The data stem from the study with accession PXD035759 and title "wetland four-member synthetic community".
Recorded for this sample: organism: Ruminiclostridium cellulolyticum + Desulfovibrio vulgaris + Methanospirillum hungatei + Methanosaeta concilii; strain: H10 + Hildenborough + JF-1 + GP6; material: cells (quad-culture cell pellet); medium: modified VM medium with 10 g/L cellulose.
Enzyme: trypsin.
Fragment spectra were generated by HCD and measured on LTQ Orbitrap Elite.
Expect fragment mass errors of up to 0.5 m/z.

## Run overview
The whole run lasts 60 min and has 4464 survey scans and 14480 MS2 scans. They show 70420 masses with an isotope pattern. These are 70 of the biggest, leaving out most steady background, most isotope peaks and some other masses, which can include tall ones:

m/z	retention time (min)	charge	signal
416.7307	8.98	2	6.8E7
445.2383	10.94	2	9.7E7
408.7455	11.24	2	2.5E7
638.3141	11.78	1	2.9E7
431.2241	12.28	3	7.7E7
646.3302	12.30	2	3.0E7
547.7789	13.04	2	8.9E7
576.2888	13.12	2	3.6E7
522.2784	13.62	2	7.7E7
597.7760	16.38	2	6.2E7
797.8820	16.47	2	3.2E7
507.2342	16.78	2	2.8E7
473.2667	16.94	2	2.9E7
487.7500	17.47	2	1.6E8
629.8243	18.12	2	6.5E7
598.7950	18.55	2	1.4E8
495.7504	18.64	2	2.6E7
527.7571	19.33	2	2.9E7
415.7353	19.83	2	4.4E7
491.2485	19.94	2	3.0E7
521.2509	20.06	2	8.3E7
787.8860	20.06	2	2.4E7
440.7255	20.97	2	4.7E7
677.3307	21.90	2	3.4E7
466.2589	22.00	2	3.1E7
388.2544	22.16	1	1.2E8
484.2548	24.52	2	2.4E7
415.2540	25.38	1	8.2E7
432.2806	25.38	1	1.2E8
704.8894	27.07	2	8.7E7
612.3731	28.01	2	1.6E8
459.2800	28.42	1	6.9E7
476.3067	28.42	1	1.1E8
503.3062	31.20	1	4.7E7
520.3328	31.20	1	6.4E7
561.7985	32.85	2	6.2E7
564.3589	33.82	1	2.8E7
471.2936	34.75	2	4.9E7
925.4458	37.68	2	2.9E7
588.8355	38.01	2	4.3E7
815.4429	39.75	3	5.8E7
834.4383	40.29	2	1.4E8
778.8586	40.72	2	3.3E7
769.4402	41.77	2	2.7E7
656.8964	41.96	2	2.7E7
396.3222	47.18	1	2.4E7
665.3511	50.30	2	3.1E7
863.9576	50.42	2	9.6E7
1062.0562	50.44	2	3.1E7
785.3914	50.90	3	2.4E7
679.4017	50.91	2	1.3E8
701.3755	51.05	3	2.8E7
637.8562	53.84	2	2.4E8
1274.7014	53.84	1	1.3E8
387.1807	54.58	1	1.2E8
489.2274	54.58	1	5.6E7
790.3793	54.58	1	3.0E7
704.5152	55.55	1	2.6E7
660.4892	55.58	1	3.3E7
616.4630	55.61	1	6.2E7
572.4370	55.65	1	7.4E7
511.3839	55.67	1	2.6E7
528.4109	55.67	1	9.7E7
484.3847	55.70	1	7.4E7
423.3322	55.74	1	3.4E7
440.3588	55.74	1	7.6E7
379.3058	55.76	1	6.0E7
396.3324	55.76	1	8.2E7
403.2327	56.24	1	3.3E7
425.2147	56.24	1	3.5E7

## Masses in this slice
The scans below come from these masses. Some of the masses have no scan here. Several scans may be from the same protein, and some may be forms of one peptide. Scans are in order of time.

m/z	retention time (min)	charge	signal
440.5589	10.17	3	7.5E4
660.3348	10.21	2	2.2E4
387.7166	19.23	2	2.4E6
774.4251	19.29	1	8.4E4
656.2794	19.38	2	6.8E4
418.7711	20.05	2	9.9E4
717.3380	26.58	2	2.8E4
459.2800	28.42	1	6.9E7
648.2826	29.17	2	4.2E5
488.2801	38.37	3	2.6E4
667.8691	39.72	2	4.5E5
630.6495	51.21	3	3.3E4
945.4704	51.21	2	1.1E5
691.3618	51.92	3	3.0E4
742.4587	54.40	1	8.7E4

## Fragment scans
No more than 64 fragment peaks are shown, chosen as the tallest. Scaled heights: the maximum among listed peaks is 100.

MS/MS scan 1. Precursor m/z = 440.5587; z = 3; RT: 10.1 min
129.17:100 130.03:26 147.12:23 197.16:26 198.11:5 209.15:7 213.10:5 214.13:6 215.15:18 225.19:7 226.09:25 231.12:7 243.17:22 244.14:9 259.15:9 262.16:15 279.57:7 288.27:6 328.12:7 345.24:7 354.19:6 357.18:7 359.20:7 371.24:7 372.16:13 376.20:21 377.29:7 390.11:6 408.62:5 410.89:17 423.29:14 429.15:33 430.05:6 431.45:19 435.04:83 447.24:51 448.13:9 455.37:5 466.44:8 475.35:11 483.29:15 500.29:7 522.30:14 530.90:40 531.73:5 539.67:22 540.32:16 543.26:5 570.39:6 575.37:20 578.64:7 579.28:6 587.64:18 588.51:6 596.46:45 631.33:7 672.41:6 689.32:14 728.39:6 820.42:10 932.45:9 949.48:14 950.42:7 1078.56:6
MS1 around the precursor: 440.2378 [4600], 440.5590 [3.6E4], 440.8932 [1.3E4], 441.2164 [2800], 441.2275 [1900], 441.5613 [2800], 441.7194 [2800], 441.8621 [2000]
Top candidate: KIEEMNKANDK
Match confidence: very strong
Assignments:
129.17 100 y1-H2O
130.03 26 ?
147.12 23 y1
197.16 26 ?
198.11 5 ?
209.15 7 ?
213.10 5 ?
214.13 6 a2
215.15 18 ?
225.19 7 b2-NH3
226.09 25 ?
231.12 7 ?
243.17 22 ?
244.14 9 ?
259.15 9 ?
262.16 15 y2
279.57 7 ?
288.27 6 y5^2
328.12 7 ?
345.24 7 y6^2
354.19 6 ?
357.18 7 ?
359.20 7 y3-NH3
371.24 7 b3
372.16 13 ?
376.20 21 y3
377.29 7 y3 iso1
390.11 6 ?
408.62 5 ?
410.89 17 y7^2
423.29 14 ?
429.15 33 ?
430.05 6 ?
431.45 19 ?
435.04 83 ?
447.24 51 y4
448.13 9 y4 iso1
455.37 5 ?
466.44 8 y8-H2O^2
475.35 11 y8^2
483.29 15 b4-NH3
500.29 7 b4
522.30 14 ?
530.90 40 y9-H2O^2
531.73 5 ?
539.67 22 y9^2
540.32 16 ?
543.26 5 ?
570.39 6 ?
575.37 20 y5
578.64 7 ?
579.28 6 ?
587.64 18 b10^2 or y10-H2O^2
588.51 6 ?
596.46 45 y10^2
631.33 7 b5
672.41 6 ?
689.32 14 y6
728.39 6 b6-NH3
820.42 10 y7
932.45 9 y8-NH3
949.48 14 y8
950.42 7 y8 iso1
1078.56 6 y9

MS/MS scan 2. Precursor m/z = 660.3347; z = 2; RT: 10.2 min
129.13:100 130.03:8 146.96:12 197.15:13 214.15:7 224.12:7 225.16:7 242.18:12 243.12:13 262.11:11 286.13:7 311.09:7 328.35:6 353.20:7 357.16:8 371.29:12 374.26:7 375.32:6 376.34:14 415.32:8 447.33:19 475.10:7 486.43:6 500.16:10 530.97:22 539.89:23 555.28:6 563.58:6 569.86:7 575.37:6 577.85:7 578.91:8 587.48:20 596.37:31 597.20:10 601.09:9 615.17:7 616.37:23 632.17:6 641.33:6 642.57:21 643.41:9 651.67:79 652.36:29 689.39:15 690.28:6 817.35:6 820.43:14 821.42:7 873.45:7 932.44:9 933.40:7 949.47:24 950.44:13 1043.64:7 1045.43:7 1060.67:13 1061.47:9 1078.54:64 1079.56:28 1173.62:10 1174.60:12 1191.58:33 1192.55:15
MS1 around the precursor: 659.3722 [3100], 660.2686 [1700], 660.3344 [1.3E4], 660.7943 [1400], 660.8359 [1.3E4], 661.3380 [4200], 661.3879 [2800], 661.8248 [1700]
The same neutral mass as scan 1, at another charge and at about the same time. Shared peaks include scan 1's y4, y5, y6, y7, y8, y9, y9^2 and y10^2.
Top candidate: KIEEMNKANDK
Match confidence: very strong
Assignments:
129.13 100 y1-H2O
130.03 8 ?
146.96 12 ?
197.15 13 ?
214.15 7 a2
224.12 7 b2-H2O
225.16 7 b2-NH3
242.18 12 b2
243.12 13 ?
262.11 11 y2
286.13 7 ?
311.09 7 ?
328.35 6 ?
353.20 7 b3-H2O
357.16 8 ?
371.29 12 b3
374.26 7 ?
375.32 6 ?
376.34 14 y3
415.32 8 ?
447.33 19 y4
475.10 7 ?
486.43 6 ?
500.16 10 b4
530.97 22 ?
539.89 23 y9^2
555.28 6 ?
563.58 6 ?
569.86 7 ?
575.37 6 y5
577.85 7 ?
578.91 8 ?
587.48 20 b10^2 or y10-H2O^2
596.37 31 y10^2
597.20 10 ?
601.09 9 ?
615.17 7 ?
616.37 23 ?
632.17 6 ?
641.33 6 ?
642.57 21 ?
643.41 9 ?
651.67 79 precursor-H2O^2
652.36 29 ?
689.39 15 y6
690.28 6 y6 iso1
817.35 6 ?
820.43 14 y7
821.42 7 y7 iso1
873.45 7 b7
932.44 9 y8-NH3
933.40 7 ?
949.47 24 y8
950.44 13 y8 iso1
1043.64 7 ?
1045.43 7 ?
1060.67 13 ?
1061.47 9 ?
1078.54 64 y9
1079.56 28 y9 iso1
1173.62 10 b10
1174.60 12 y10-NH3
1191.58 33 y10
1192.55 15 y10 iso1

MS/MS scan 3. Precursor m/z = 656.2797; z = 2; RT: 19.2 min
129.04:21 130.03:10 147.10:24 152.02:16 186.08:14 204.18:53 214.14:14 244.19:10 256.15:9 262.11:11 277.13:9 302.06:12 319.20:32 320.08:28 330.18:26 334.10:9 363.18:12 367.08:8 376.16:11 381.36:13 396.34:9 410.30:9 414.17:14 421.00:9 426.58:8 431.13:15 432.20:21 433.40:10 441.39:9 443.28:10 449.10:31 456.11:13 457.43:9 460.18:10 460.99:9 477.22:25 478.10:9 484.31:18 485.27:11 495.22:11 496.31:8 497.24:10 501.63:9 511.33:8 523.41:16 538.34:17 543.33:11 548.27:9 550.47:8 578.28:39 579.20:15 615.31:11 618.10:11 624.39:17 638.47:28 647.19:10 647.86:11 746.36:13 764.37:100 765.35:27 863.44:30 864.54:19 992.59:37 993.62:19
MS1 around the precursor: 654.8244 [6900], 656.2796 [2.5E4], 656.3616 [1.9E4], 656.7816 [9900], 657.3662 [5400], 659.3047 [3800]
Top candidate: DGM(+15.99)EVWTNTDK
Match confidence: very strong
Assignments:
129.04 21 ?
130.03 10 ?
147.10 24 y1
152.02 16 ?
186.08 14 ?
204.18 53 ?
214.14 14 ?
244.19 10 ?
256.15 9 ?
262.11 11 y2
277.13 9 ?
302.06 12 b3-H2O
319.20 32 ?
320.08 28 b3
330.18 26 ?
334.10 9 ?
363.18 12 y3
367.08 8 ?
376.16 11 ?
381.36 13 ?
396.34 9 ?
410.30 9 ?
414.17 14 ?
421.00 9 ?
426.58 8 ?
431.13 15 b4-H2O
432.20 21 ?
433.40 10 ?
441.39 9 ?
443.28 10 ?
449.10 31 b4
456.11 13 ?
457.43 9 ?
460.18 10 y4-NH3
460.99 9 ?
477.22 25 y4
478.10 9 y4 iso1
484.31 18 ?
485.27 11 ?
495.22 11 ?
496.31 8 ?
497.24 10 ?
501.63 9 ?
511.33 8 ?
523.41 16 ?
538.34 17 ?
543.33 11 ?
548.27 9 b5
550.47 8 ?
578.28 39 y5
579.20 15 y5 iso1
615.31 11 ?
618.10 11 ?
624.39 17 ?
638.47 28 ?
647.19 10 precursor-H2O^2
647.86 11 ?
746.36 13 y6-H2O
764.37 100 y6
765.35 27 y6 iso1
863.44 30 y7
864.54 19 y7 iso1
992.59 37 y8
993.62 19 y8 iso1

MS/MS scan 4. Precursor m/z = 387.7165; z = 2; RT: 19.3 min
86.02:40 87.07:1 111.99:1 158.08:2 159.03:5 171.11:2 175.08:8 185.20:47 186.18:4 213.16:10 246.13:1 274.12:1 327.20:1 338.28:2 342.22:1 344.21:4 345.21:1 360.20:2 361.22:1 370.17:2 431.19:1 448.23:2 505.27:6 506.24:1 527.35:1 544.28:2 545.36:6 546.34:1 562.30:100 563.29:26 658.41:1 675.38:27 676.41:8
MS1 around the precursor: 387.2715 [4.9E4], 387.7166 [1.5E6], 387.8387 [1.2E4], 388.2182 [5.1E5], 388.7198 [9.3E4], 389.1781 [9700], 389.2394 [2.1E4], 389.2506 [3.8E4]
Top candidate: VLGGSWR
Match confidence: very strong
Assignments:
86.02 40 immonium L/I
87.07 1 ?
111.99 1 ?
158.08 2 y1-NH3
159.03 5 immonium W
171.11 2 ?
175.08 8 y1
185.20 47 a2
186.18 4 ?
213.16 10 b2
246.13 1 ?
274.12 1 ?
327.20 1 ?
338.28 2 ?
342.22 1 ?
344.21 4 y2-NH3
345.21 1 ?
360.20 2 ?
361.22 1 ?
370.17 2 ?
431.19 1 ?
448.23 2 ?
505.27 6 y4
506.24 1 y4 iso1
527.35 1 ?
544.28 2 ?
545.36 6 y5-NH3
546.34 1 y5-NH3 iso1
562.30 100 y5
563.29 26 y5 iso1
658.41 1 ?
675.38 27 y6
676.41 8 y6 iso1

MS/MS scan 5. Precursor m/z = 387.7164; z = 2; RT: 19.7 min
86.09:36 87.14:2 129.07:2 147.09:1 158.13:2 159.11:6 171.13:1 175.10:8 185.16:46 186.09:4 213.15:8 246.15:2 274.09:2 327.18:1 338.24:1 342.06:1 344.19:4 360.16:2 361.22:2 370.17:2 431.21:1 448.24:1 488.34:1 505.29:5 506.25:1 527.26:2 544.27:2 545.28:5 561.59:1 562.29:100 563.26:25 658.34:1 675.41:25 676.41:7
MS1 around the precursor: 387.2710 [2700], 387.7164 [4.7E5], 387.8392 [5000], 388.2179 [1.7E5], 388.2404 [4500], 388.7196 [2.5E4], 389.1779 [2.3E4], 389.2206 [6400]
The same precursor as scan 4 and at about the same time. Shared peaks include scan 4's b2, y1, y4, y5 and y6.
Top candidate: VLGGSWR
Match confidence: very strong
Assignments:
86.09 36 immonium L/I
87.14 2 ?
129.07 2 ?
147.09 1 ?
158.13 2 ?
159.11 6 immonium W
171.13 1 ?
175.10 8 y1
185.16 46 a2
186.09 4 ?
213.15 8 b2
246.15 2 ?
274.09 2 ?
327.18 1 ?
338.24 1 ?
342.06 1 ?
344.19 4 y2-NH3
360.16 2 ?
361.22 2 ?
370.17 2 ?
431.21 1 ?
448.24 1 ?
488.34 1 ?
505.29 5 y4
506.25 1 y4 iso1
527.26 2 ?
544.27 2 ?
545.28 5 y5-NH3
561.59 1 ?
562.29 100 y5
563.26 25 y5 iso1
658.34 1 ?
675.41 25 y6
676.41 7 y6 iso1

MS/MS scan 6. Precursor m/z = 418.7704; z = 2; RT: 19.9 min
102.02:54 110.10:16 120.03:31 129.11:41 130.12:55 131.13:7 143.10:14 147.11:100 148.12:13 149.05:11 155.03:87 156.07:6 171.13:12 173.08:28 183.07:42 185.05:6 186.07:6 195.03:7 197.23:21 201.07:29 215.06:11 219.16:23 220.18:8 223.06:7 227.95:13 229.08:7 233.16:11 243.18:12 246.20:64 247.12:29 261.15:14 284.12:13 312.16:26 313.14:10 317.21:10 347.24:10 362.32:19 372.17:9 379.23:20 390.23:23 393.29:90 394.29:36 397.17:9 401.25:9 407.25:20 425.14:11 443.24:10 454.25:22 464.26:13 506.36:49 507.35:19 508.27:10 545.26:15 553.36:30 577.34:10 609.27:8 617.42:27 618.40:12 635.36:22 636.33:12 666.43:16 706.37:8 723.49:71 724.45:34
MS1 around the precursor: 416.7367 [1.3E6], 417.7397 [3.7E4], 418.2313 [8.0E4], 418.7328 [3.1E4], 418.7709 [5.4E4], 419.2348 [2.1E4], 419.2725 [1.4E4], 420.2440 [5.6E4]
Top candidate: IGIVHGLK
Match confidence: strong
Assignments:
102.02 54 ?
110.10 16 immonium H
120.03 31 ?
129.11 41 y1-H2O
130.12 55 ?
131.13 7 ?
143.10 14 a2
147.11 100 y1
148.12 13 ?
149.05 11 ?
155.03 87 ?
156.07 6 ?
171.13 12 b2
173.08 28 ?
183.07 42 ?
185.05 6 ?
186.07 6 ?
195.03 7 ?
197.23 21 ?
201.07 29 ?
215.06 11 ?
219.16 23 ?
220.18 8 ?
223.06 7 ?
227.95 13 ?
229.08 7 ?
233.16 11 ?
243.18 12 y2-NH3
246.20 64 ?
247.12 29 ?
261.15 14 ?
284.12 13 b3
312.16 26 ?
313.14 10 ?
317.21 10 y3
347.24 10 ?
362.32 19 y7^2
372.17 9 ?
379.23 20 ?
390.23 23 ?
393.29 90 ?
394.29 36 ?
397.17 9 ?
401.25 9 ?
407.25 20 ?
425.14 11 ?
443.24 10 ?
454.25 22 y4
464.26 13 ?
506.36 49 ?
507.35 19 ?
508.27 10 ?
545.26 15 ?
553.36 30 y5
577.34 10 b6
609.27 8 ?
617.42 27 ?
618.40 12 ?
635.36 22 ?
636.33 12 ?
666.43 16 y6
706.37 8 y7-NH3
723.49 71 y7
724.45 34 y7 iso1

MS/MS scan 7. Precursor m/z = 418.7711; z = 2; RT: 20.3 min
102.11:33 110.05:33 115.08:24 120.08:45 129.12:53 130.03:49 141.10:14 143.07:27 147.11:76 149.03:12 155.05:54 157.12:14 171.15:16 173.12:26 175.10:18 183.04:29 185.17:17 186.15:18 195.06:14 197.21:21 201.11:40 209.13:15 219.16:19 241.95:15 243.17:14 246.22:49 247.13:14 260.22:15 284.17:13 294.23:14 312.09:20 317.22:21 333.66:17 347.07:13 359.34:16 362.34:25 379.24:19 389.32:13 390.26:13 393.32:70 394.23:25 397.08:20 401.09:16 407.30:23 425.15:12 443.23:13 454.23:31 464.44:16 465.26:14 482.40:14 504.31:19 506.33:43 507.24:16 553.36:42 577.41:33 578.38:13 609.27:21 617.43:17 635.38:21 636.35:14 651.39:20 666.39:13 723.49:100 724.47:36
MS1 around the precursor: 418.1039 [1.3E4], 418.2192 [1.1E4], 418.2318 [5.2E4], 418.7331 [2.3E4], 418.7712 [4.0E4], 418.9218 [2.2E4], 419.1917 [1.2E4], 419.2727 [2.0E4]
The same precursor as scan 6 and at about the same time. Shared peaks include scan 6's b6, y1, y3, y4, y5, y6, y7 and y7^2.
Top candidate: IGIVHGLK
Match confidence: very strong
Assignments:
102.11 33 ?
110.05 33 immonium H
115.08 24 ?
120.08 45 ?
129.12 53 y1-H2O
130.03 49 ?
141.10 14 ?
143.07 27 a2
147.11 76 y1
149.03 12 ?
155.05 54 ?
157.12 14 ?
171.15 16 b2
173.12 26 ?
175.10 18 ?
183.04 29 ?
185.17 17 ?
186.15 18 ?
195.06 14 ?
197.21 21 ?
201.11 40 ?
209.13 15 ?
219.16 19 ?
241.95 15 ?
243.17 14 ?
246.22 49 ?
247.13 14 ?
260.22 15 y2
284.17 13 b3
294.23 14 ?
312.09 20 ?
317.22 21 y3
333.66 17 ?
347.07 13 ?
359.34 16 ?
362.34 25 y7^2
379.24 19 ?
389.32 13 ?
390.26 13 ?
393.32 70 ?
394.23 25 ?
397.08 20 ?
401.09 16 ?
407.30 23 ?
425.15 12 ?
443.23 13 ?
454.23 31 y4
464.44 16 ?
465.26 14 ?
482.40 14 ?
504.31 19 ?
506.33 43 ?
507.24 16 ?
553.36 42 y5
577.41 33 b6
578.38 13 b6 iso1
609.27 21 ?
617.43 17 ?
635.38 21 ?
636.35 14 ?
651.39 20 ?
666.39 13 y6
723.49 100 y7
724.47 36 y7 iso1

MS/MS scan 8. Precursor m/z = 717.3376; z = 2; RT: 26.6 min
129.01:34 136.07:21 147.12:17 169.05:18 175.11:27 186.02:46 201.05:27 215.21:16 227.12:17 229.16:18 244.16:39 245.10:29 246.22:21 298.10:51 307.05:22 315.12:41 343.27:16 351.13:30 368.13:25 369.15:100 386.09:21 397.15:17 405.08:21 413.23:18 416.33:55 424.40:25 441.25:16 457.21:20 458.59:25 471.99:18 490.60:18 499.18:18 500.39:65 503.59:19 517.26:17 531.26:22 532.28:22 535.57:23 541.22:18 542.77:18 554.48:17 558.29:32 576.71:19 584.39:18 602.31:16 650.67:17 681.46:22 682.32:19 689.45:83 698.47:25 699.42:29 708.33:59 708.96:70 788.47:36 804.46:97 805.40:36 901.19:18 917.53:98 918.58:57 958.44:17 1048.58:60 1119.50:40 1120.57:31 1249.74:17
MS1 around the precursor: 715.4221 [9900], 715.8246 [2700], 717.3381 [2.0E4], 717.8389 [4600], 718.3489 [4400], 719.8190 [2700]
Top candidate: QGEAMLDSADAVAR
Match confidence: very strong
Assignments:
129.01 34 ?
136.07 21 ?
147.12 17 ?
169.05 18 b2-NH3
175.11 27 y1
186.02 46 b2
201.05 27 ?
215.21 16 ?
227.12 17 ?
229.16 18 y2-NH3
244.16 39 ?
245.10 29 ?
246.22 21 y2
298.10 51 b3-NH3
307.05 22 ?
315.12 41 b3
343.27 16 ?
351.13 30 ?
368.13 25 b4-H2O
369.15 100 b4-NH3
386.09 21 b4
397.15 17 ?
405.08 21 ?
413.23 18 ?
416.33 55 y4
424.40 25 ?
441.25 16 ?
457.21 20 ?
458.59 25 ?
471.99 18 ?
490.60 18 ?
499.18 18 b5-H2O
500.39 65 ?
503.59 19 ?
517.26 17 b5
531.26 22 y5
532.28 22 ?
535.57 23 ?
541.22 18 ?
542.77 18 ?
554.48 17 ?
558.29 32 ?
576.71 19 ?
584.39 18 y6-H2O
602.31 16 y6 or a6
650.67 17 ?
681.46 22 ?
682.32 19 ?
689.45 83 y7
698.47 25 ?
699.42 29 ?
708.33 59 precursor-H2O^2
708.96 70 ?
788.47 36 ?
804.46 97 y8
805.40 36 y8 iso1
901.19 18 ?
917.53 98 y9
918.58 57 y9 iso1
958.44 17 ?
1048.58 60 y10
1119.50 40 y11
1120.57 31 y11 iso1
1249.74 17 ?

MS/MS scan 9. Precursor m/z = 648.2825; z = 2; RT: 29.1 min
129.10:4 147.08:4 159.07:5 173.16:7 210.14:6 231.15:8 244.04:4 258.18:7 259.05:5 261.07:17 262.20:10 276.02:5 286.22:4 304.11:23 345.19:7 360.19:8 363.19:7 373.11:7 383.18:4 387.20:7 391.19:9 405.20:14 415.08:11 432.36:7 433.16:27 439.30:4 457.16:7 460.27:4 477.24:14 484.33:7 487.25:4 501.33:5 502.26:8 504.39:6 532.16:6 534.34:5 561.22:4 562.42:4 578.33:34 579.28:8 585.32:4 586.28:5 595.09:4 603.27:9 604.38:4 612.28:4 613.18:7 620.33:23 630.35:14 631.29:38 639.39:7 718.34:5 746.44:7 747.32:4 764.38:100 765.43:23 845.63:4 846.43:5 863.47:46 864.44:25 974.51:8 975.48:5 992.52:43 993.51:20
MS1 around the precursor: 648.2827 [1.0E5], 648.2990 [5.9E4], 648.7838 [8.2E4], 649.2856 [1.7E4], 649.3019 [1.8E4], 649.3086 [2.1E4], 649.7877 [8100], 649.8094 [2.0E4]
Relative to scan 3, the neutral mass is about 15.99 Da lighter. The peaks in common include scan 3's y1, y2, y3, y4, y5, y6, y7 and y8. Moved by the same mass: that scan's b3 to 304.11, b4 to 433.16, b5 to 532.16.
Top candidate: DGMEVWTNTDK
Match confidence: very strong
Assignments:
129.10 4 y1-H2O
147.08 4 y1
159.07 5 immonium W
173.16 7 b2
210.14 6 ?
231.15 8 ?
244.04 4 ?
258.18 7 ?
259.05 5 ?
261.07 17 ?
262.20 10 y2
276.02 5 ?
286.22 4 b3-H2O
304.11 23 b3
345.19 7 y3-H2O
360.19 8 ?
363.19 7 y3
373.11 7 ?
383.18 4 ?
387.20 7 ?
391.19 9 ?
405.20 14 a4
415.08 11 b4-H2O
432.36 7 y7^2
433.16 27 b4
439.30 4 ?
457.16 7 ?
460.27 4 y4-NH3
477.24 14 y4
484.33 7 ?
487.25 4 ?
501.33 5 ?
502.26 8 ?
504.39 6 ?
532.16 6 b5
534.34 5 ?
561.22 4 y5-NH3
562.42 4 ?
578.33 34 y5
579.28 8 y5 iso1
585.32 4 ?
586.28 5 ?
595.09 4 ?
603.27 9 ?
604.38 4 ?
612.28 4 ?
613.18 7 ?
620.33 23 ?
630.35 14 ?
631.29 38 ?
639.39 7 precursor-H2O^2
718.34 5 b6
746.44 7 y6-H2O
747.32 4 ?
764.38 100 y6
765.43 23 y6 iso1
845.63 4 ?
846.43 5 y7-NH3
863.47 46 y7
864.44 25 y7 iso1
974.51 8 y8-H2O
975.48 5 ?
992.52 43 y8
993.51 20 y8 iso1

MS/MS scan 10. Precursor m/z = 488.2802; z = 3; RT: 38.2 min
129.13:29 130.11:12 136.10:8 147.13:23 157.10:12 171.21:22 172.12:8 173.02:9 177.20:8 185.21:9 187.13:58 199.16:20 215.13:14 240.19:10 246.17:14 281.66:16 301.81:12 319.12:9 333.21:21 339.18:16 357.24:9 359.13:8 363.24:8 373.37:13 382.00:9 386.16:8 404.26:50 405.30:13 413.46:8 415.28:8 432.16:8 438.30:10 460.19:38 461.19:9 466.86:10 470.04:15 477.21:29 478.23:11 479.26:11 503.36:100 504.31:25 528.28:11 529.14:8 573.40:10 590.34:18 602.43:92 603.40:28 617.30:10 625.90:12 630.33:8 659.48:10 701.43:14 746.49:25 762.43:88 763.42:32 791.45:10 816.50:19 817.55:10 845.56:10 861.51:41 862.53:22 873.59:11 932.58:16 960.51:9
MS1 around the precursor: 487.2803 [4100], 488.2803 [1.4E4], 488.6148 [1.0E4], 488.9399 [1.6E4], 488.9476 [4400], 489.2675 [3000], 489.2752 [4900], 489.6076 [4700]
Top candidate: KYANIGDVVVASVK
Match confidence: very strong
Assignments:
129.13 29 y1-H2O
130.11 12 ?
136.10 8 immonium Y
147.13 23 y1
157.10 12 ?
171.21 22 ?
172.12 8 ?
173.02 9 ?
177.20 8 ?
185.21 9 ?
187.13 58 ?
199.16 20 ?
215.13 14 ?
240.19 10 ?
246.17 14 y2
281.66 16 ?
301.81 12 y6^2
319.12 9 ?
333.21 21 y3
339.18 16 ?
357.24 9 ?
359.13 8 ?
363.24 8 b3
373.37 13 ?
382.00 9 b7^2
386.16 8 ?
404.26 50 y4
405.30 13 y4 iso1
413.46 8 ?
415.28 8 ?
432.16 8 ?
438.30 10 ?
460.19 38 b4-NH3
461.19 9 b4-NH3 iso1
466.86 10 ?
470.04 15 ?
477.21 29 b4
478.23 11 b4 iso1
479.26 11 ?
503.36 100 y5
504.31 25 y5 iso1
528.28 11 ?
529.14 8 ?
573.40 10 ?
590.34 18 b5
602.43 92 y6
603.40 28 y6 iso1
617.30 10 ?
625.90 12 ?
630.33 8 b6-NH3
659.48 10 ?
701.43 14 y7
746.49 25 ?
762.43 88 b7
763.42 32 b7 iso1
791.45 10 ?
816.50 19 y8
817.55 10 y8 iso1
845.56 10 ?
861.51 41 b8
862.53 22 b8 iso1
873.59 11 y9
932.58 16 ?
960.51 9 b9

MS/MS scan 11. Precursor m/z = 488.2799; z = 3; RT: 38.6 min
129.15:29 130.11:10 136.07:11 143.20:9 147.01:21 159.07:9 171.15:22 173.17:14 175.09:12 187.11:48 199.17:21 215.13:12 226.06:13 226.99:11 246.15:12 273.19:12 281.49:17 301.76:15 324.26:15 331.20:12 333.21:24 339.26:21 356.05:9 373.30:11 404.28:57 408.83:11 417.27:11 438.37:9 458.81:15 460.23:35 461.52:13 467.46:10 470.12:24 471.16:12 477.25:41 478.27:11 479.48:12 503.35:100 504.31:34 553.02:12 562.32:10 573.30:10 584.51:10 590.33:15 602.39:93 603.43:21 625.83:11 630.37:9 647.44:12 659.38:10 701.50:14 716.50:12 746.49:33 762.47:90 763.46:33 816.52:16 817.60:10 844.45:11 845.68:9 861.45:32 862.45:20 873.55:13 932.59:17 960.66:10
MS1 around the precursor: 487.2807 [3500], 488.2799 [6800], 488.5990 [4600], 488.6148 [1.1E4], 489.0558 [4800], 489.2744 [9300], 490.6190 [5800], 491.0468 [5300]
The same precursor as scan 10 and at about the same time. Shared peaks include scan 10's y3, y4, y5, y6, y6^2, y7, y8 and y9.
Top candidate: KYANIGDVVVASVK
Match confidence: very strong
Assignments:
129.15 29 y1-H2O
130.11 10 ?
136.07 11 immonium Y
143.20 9 ?
147.01 21 y1 or b2^2
159.07 9 ?
171.15 22 ?
173.17 14 ?
175.09 12 ?
187.11 48 ?
199.17 21 ?
215.13 12 ?
226.06 13 ?
226.99 11 ?
246.15 12 y2
273.19 12 ?
281.49 17 ?
301.76 15 y6^2
324.26 15 b6^2
331.20 12 ?
333.21 24 y3
339.26 21 ?
356.05 9 ?
373.30 11 ?
404.28 57 y4
408.83 11 y8^2
417.27 11 ?
438.37 9 ?
458.81 15 ?
460.23 35 b4-NH3
461.52 13 ?
467.46 10 ?
470.12 24 ?
471.16 12 ?
477.25 41 b4
478.27 11 b4 iso1
479.48 12 ?
503.35 100 y5
504.31 34 y5 iso1
553.02 12 ?
562.32 10 a5
573.30 10 b5-NH3
584.51 10 ?
590.33 15 b5
602.39 93 y6
603.43 21 y6 iso1
625.83 11 ?
630.37 9 b6-NH3
647.44 12 b6
659.38 10 ?
701.50 14 y7
716.50 12 ?
746.49 33 ?
762.47 90 b7
763.46 33 b7 iso1
816.52 16 y8
817.60 10 y8 iso1
844.45 11 ?
845.68 9 ?
861.45 32 b8
862.45 20 b8 iso1
873.55 13 y9
932.59 17 ?
960.66 10 ?

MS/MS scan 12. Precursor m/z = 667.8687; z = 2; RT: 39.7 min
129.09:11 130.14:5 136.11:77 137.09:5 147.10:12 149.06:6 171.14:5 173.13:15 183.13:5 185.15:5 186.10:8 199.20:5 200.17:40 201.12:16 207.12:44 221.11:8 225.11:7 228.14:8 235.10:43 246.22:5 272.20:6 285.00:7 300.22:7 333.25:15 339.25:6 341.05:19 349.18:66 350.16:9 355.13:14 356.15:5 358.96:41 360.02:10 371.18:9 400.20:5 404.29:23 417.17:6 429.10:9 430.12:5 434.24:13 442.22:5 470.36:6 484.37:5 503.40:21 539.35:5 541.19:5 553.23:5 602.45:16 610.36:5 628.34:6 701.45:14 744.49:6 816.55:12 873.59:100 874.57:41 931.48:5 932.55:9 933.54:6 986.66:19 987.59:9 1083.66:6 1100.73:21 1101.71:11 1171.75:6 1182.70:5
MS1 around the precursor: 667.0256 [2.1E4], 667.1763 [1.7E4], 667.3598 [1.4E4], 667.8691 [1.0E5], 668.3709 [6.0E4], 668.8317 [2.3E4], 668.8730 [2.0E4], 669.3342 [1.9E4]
Relative to scan 11, this peptide measures about 128.10 Da lighter. The peaks in common include scan 11's y2, y3, y4, y5, y6, y7, y8 and y9. Moved by the same mass: that scan's b4 to 349.18 (b3 here).
Top candidate: YANIGDVVVASVK
Match confidence: very strong
Assignments:
129.09 11 y1-H2O
130.14 5 ?
136.11 77 ?
137.09 5 ?
147.10 12 y1
149.06 6 ?
171.14 5 ?
173.13 15 ?
183.13 5 ?
185.15 5 ?
186.10 8 ?
199.20 5 ?
200.17 40 ?
201.12 16 ?
207.12 44 a2
221.11 8 ?
225.11 7 ?
228.14 8 y2-H2O
235.10 43 b2
246.22 5 y2
272.20 6 ?
285.00 7 ?
300.22 7 ?
333.25 15 y3
339.25 6 ?
341.05 19 ?
349.18 66 b3
350.16 9 b3 iso1
355.13 14 ?
356.15 5 ?
358.96 41 ?
360.02 10 ?
371.18 9 ?
400.20 5 ?
404.29 23 y4
417.17 6 ?
429.10 9 ?
430.12 5 ?
434.24 13 a4
442.22 5 ?
470.36 6 ?
484.37 5 ?
503.40 21 y5
539.35 5 ?
541.19 5 ?
553.23 5 ?
602.45 16 y6
610.36 5 ?
628.34 6 ?
701.45 14 y7
744.49 6 ?
816.55 12 y8
873.59 100 y9
874.57 41 y9 iso1
931.48 5 b9
932.55 9 ?
933.54 6 ?
986.66 19 y10
987.59 9 y10 iso1
1083.66 6 y11-NH3
1100.73 21 y11
1101.71 11 y11 iso1
1171.75 6 ?
1182.70 5 ?

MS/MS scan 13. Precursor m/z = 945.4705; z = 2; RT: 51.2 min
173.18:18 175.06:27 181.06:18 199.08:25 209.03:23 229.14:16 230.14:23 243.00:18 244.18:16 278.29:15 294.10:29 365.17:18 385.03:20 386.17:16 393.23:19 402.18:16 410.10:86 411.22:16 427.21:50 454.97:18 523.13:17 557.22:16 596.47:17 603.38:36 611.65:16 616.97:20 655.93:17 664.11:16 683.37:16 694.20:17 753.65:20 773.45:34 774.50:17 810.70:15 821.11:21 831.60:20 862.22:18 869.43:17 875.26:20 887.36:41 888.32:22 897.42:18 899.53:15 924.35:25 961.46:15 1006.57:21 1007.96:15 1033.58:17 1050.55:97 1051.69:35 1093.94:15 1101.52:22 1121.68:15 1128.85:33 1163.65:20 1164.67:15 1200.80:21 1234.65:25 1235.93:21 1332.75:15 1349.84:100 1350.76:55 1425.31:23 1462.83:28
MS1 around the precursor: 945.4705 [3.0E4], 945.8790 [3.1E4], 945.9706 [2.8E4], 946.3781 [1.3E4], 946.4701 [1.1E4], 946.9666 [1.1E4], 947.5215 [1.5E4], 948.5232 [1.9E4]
Top candidate: DNPTIDALYNGILNSNR
Match confidence: very strong
Assignments:
173.18 18 ?
175.06 27 y1
181.06 18 ?
199.08 25 ?
209.03 23 ?
229.14 16 ?
230.14 23 b2
243.00 18 ?
244.18 16 ?
278.29 15 ?
294.10 29 ?
365.17 18 ?
385.03 20 ?
386.17 16 ?
393.23 19 ?
402.18 16 ?
410.10 86 b4-H2O
411.22 16 ?
427.21 50 ?
454.97 18 ?
523.13 17 ?
557.22 16 ?
596.47 17 ?
603.38 36 y5
611.65 16 ?
616.97 20 ?
655.93 17 ?
664.11 16 ?
683.37 16 ?
694.20 17 ?
753.65 20 ?
773.45 34 y7
774.50 17 y7 iso1
810.70 15 ?
821.11 21 ?
831.60 20 ?
862.22 18 ?
869.43 17 y8-H2O
875.26 20 ?
887.36 41 y8
888.32 22 y8 iso1
897.42 18 ?
899.53 15 ?
924.35 25 ?
961.46 15 ?
1006.57 21 ?
1007.96 15 ?
1033.58 17 ?
1050.55 97 y9
1051.69 35 y9 iso1
1093.94 15 ?
1101.52 22 ?
1121.68 15 ?
1128.85 33 ?
1163.65 20 y10
1164.67 15 y10 iso1
1200.80 21 ?
1234.65 25 y11
1235.93 21 ?
1332.75 15 ?
1349.84 100 y12
1350.76 55 y12 iso1
1425.31 23 ?
1462.83 28 y13

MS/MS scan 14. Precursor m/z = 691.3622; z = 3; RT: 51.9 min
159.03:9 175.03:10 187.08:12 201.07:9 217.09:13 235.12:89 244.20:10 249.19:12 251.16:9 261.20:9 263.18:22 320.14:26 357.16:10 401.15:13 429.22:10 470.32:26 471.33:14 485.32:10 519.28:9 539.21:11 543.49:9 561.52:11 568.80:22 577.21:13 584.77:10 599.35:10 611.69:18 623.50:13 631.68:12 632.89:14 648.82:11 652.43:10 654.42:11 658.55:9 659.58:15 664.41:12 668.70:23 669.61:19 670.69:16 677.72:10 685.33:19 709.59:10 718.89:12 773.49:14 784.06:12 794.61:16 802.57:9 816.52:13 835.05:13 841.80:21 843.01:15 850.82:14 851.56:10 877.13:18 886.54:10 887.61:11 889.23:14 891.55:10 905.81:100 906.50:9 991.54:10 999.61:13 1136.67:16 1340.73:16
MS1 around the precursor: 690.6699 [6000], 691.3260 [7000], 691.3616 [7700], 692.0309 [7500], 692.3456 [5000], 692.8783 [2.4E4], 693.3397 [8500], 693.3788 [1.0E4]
Top candidate: DFGADMVTVHLISTDPLLK
Match confidence: very strong
Assignments:
159.03 9 ?
175.03 10 ?
187.08 12 ?
201.07 9 ?
217.09 13 ?
235.12 89 a2
244.20 10 ?
249.19 12 ?
251.16 9 ?
261.20 9 ?
263.18 22 b2
320.14 26 b3
357.16 10 ?
401.15 13 ?
429.22 10 ?
470.32 26 y4
471.33 14 ?
485.32 10 ?
519.28 9 ?
539.21 11 ?
543.49 9 ?
561.52 11 ?
568.80 22 y10^2
577.21 13 ?
584.77 10 b11-H2O^2
599.35 10 ?
611.69 18 ?
623.50 13 ?
631.68 12 ?
632.89 14 ?
648.82 11 ?
652.43 10 ?
654.42 11 ?
658.55 9 ?
659.58 15 ?
664.41 12 ?
668.70 23 ?
669.61 19 ?
670.69 16 ?
677.72 10 ?
685.33 19 ?
709.59 10 y13-H2O^2
718.89 12 y13^2
773.49 14 y7
784.06 12 y14^2
794.61 16 ?
802.57 9 ?
816.52 13 ?
835.05 13 ?
841.80 21 ?
843.01 15 ?
850.82 14 ?
851.56 10 ?
877.13 18 y16^2
886.54 10 y8
887.61 11 ?
889.23 14 ?
891.55 10 ?
905.81 100 y17^2
906.50 9 ?
991.54 10 ?
999.61 13 y9
1136.67 16 y10
1340.73 16 ?

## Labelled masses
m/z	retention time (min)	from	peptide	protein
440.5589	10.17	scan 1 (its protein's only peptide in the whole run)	KIEEMNKANDK	rpsS (rests on one peptide)
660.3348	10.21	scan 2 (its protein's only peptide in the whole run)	KIEEMNKANDK	rpsS (rests on one peptide)
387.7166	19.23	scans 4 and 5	VLGGSWR	rplN
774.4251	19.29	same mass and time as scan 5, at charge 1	VLGGSWR	rplN
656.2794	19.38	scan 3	DGM(+15.99)EVWTNTDK	Hydrogenase, Fe-only (B8I4Y6)
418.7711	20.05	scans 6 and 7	IGIVHGLK	Hydrogenase, Fe-only (B8I4Y6)
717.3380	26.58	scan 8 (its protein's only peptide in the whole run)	QGEAMLDSADAVAR	Conserved domain protein (Q72D56) (rests on one peptide)
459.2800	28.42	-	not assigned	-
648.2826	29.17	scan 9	DGMEVWTNTDK	Hydrogenase, Fe-only (B8I4Y6)
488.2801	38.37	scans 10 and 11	KYANIGDVVVASVK	rplN
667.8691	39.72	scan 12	YANIGDVVVASVK	rplN
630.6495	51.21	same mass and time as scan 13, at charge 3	DNPTIDALYNGILNSNR	Hydrogenase, Fe-only (B8I4Y6)
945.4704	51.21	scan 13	DNPTIDALYNGILNSNR	Hydrogenase, Fe-only (B8I4Y6)
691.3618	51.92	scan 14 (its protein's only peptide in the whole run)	DFGADMVTVHLISTDPLLK	cdhD (rests on one peptide)
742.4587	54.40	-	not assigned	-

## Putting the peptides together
- Scans 3, 6, 7, 9 and 13: 3 peptides of Hydrogenase, Fe-only (Ccel_2303, B8I4Y6). These scans cover residues 67-77, 466-473 and 537-553 of its 562 residues.
- Scans 4, 5, 10, 11 and 12: 3 peptides of Large ribosomal subunit protein uL14 (rplN, B8I7Y9). These scans cover residues 24-44 of its 122 residues.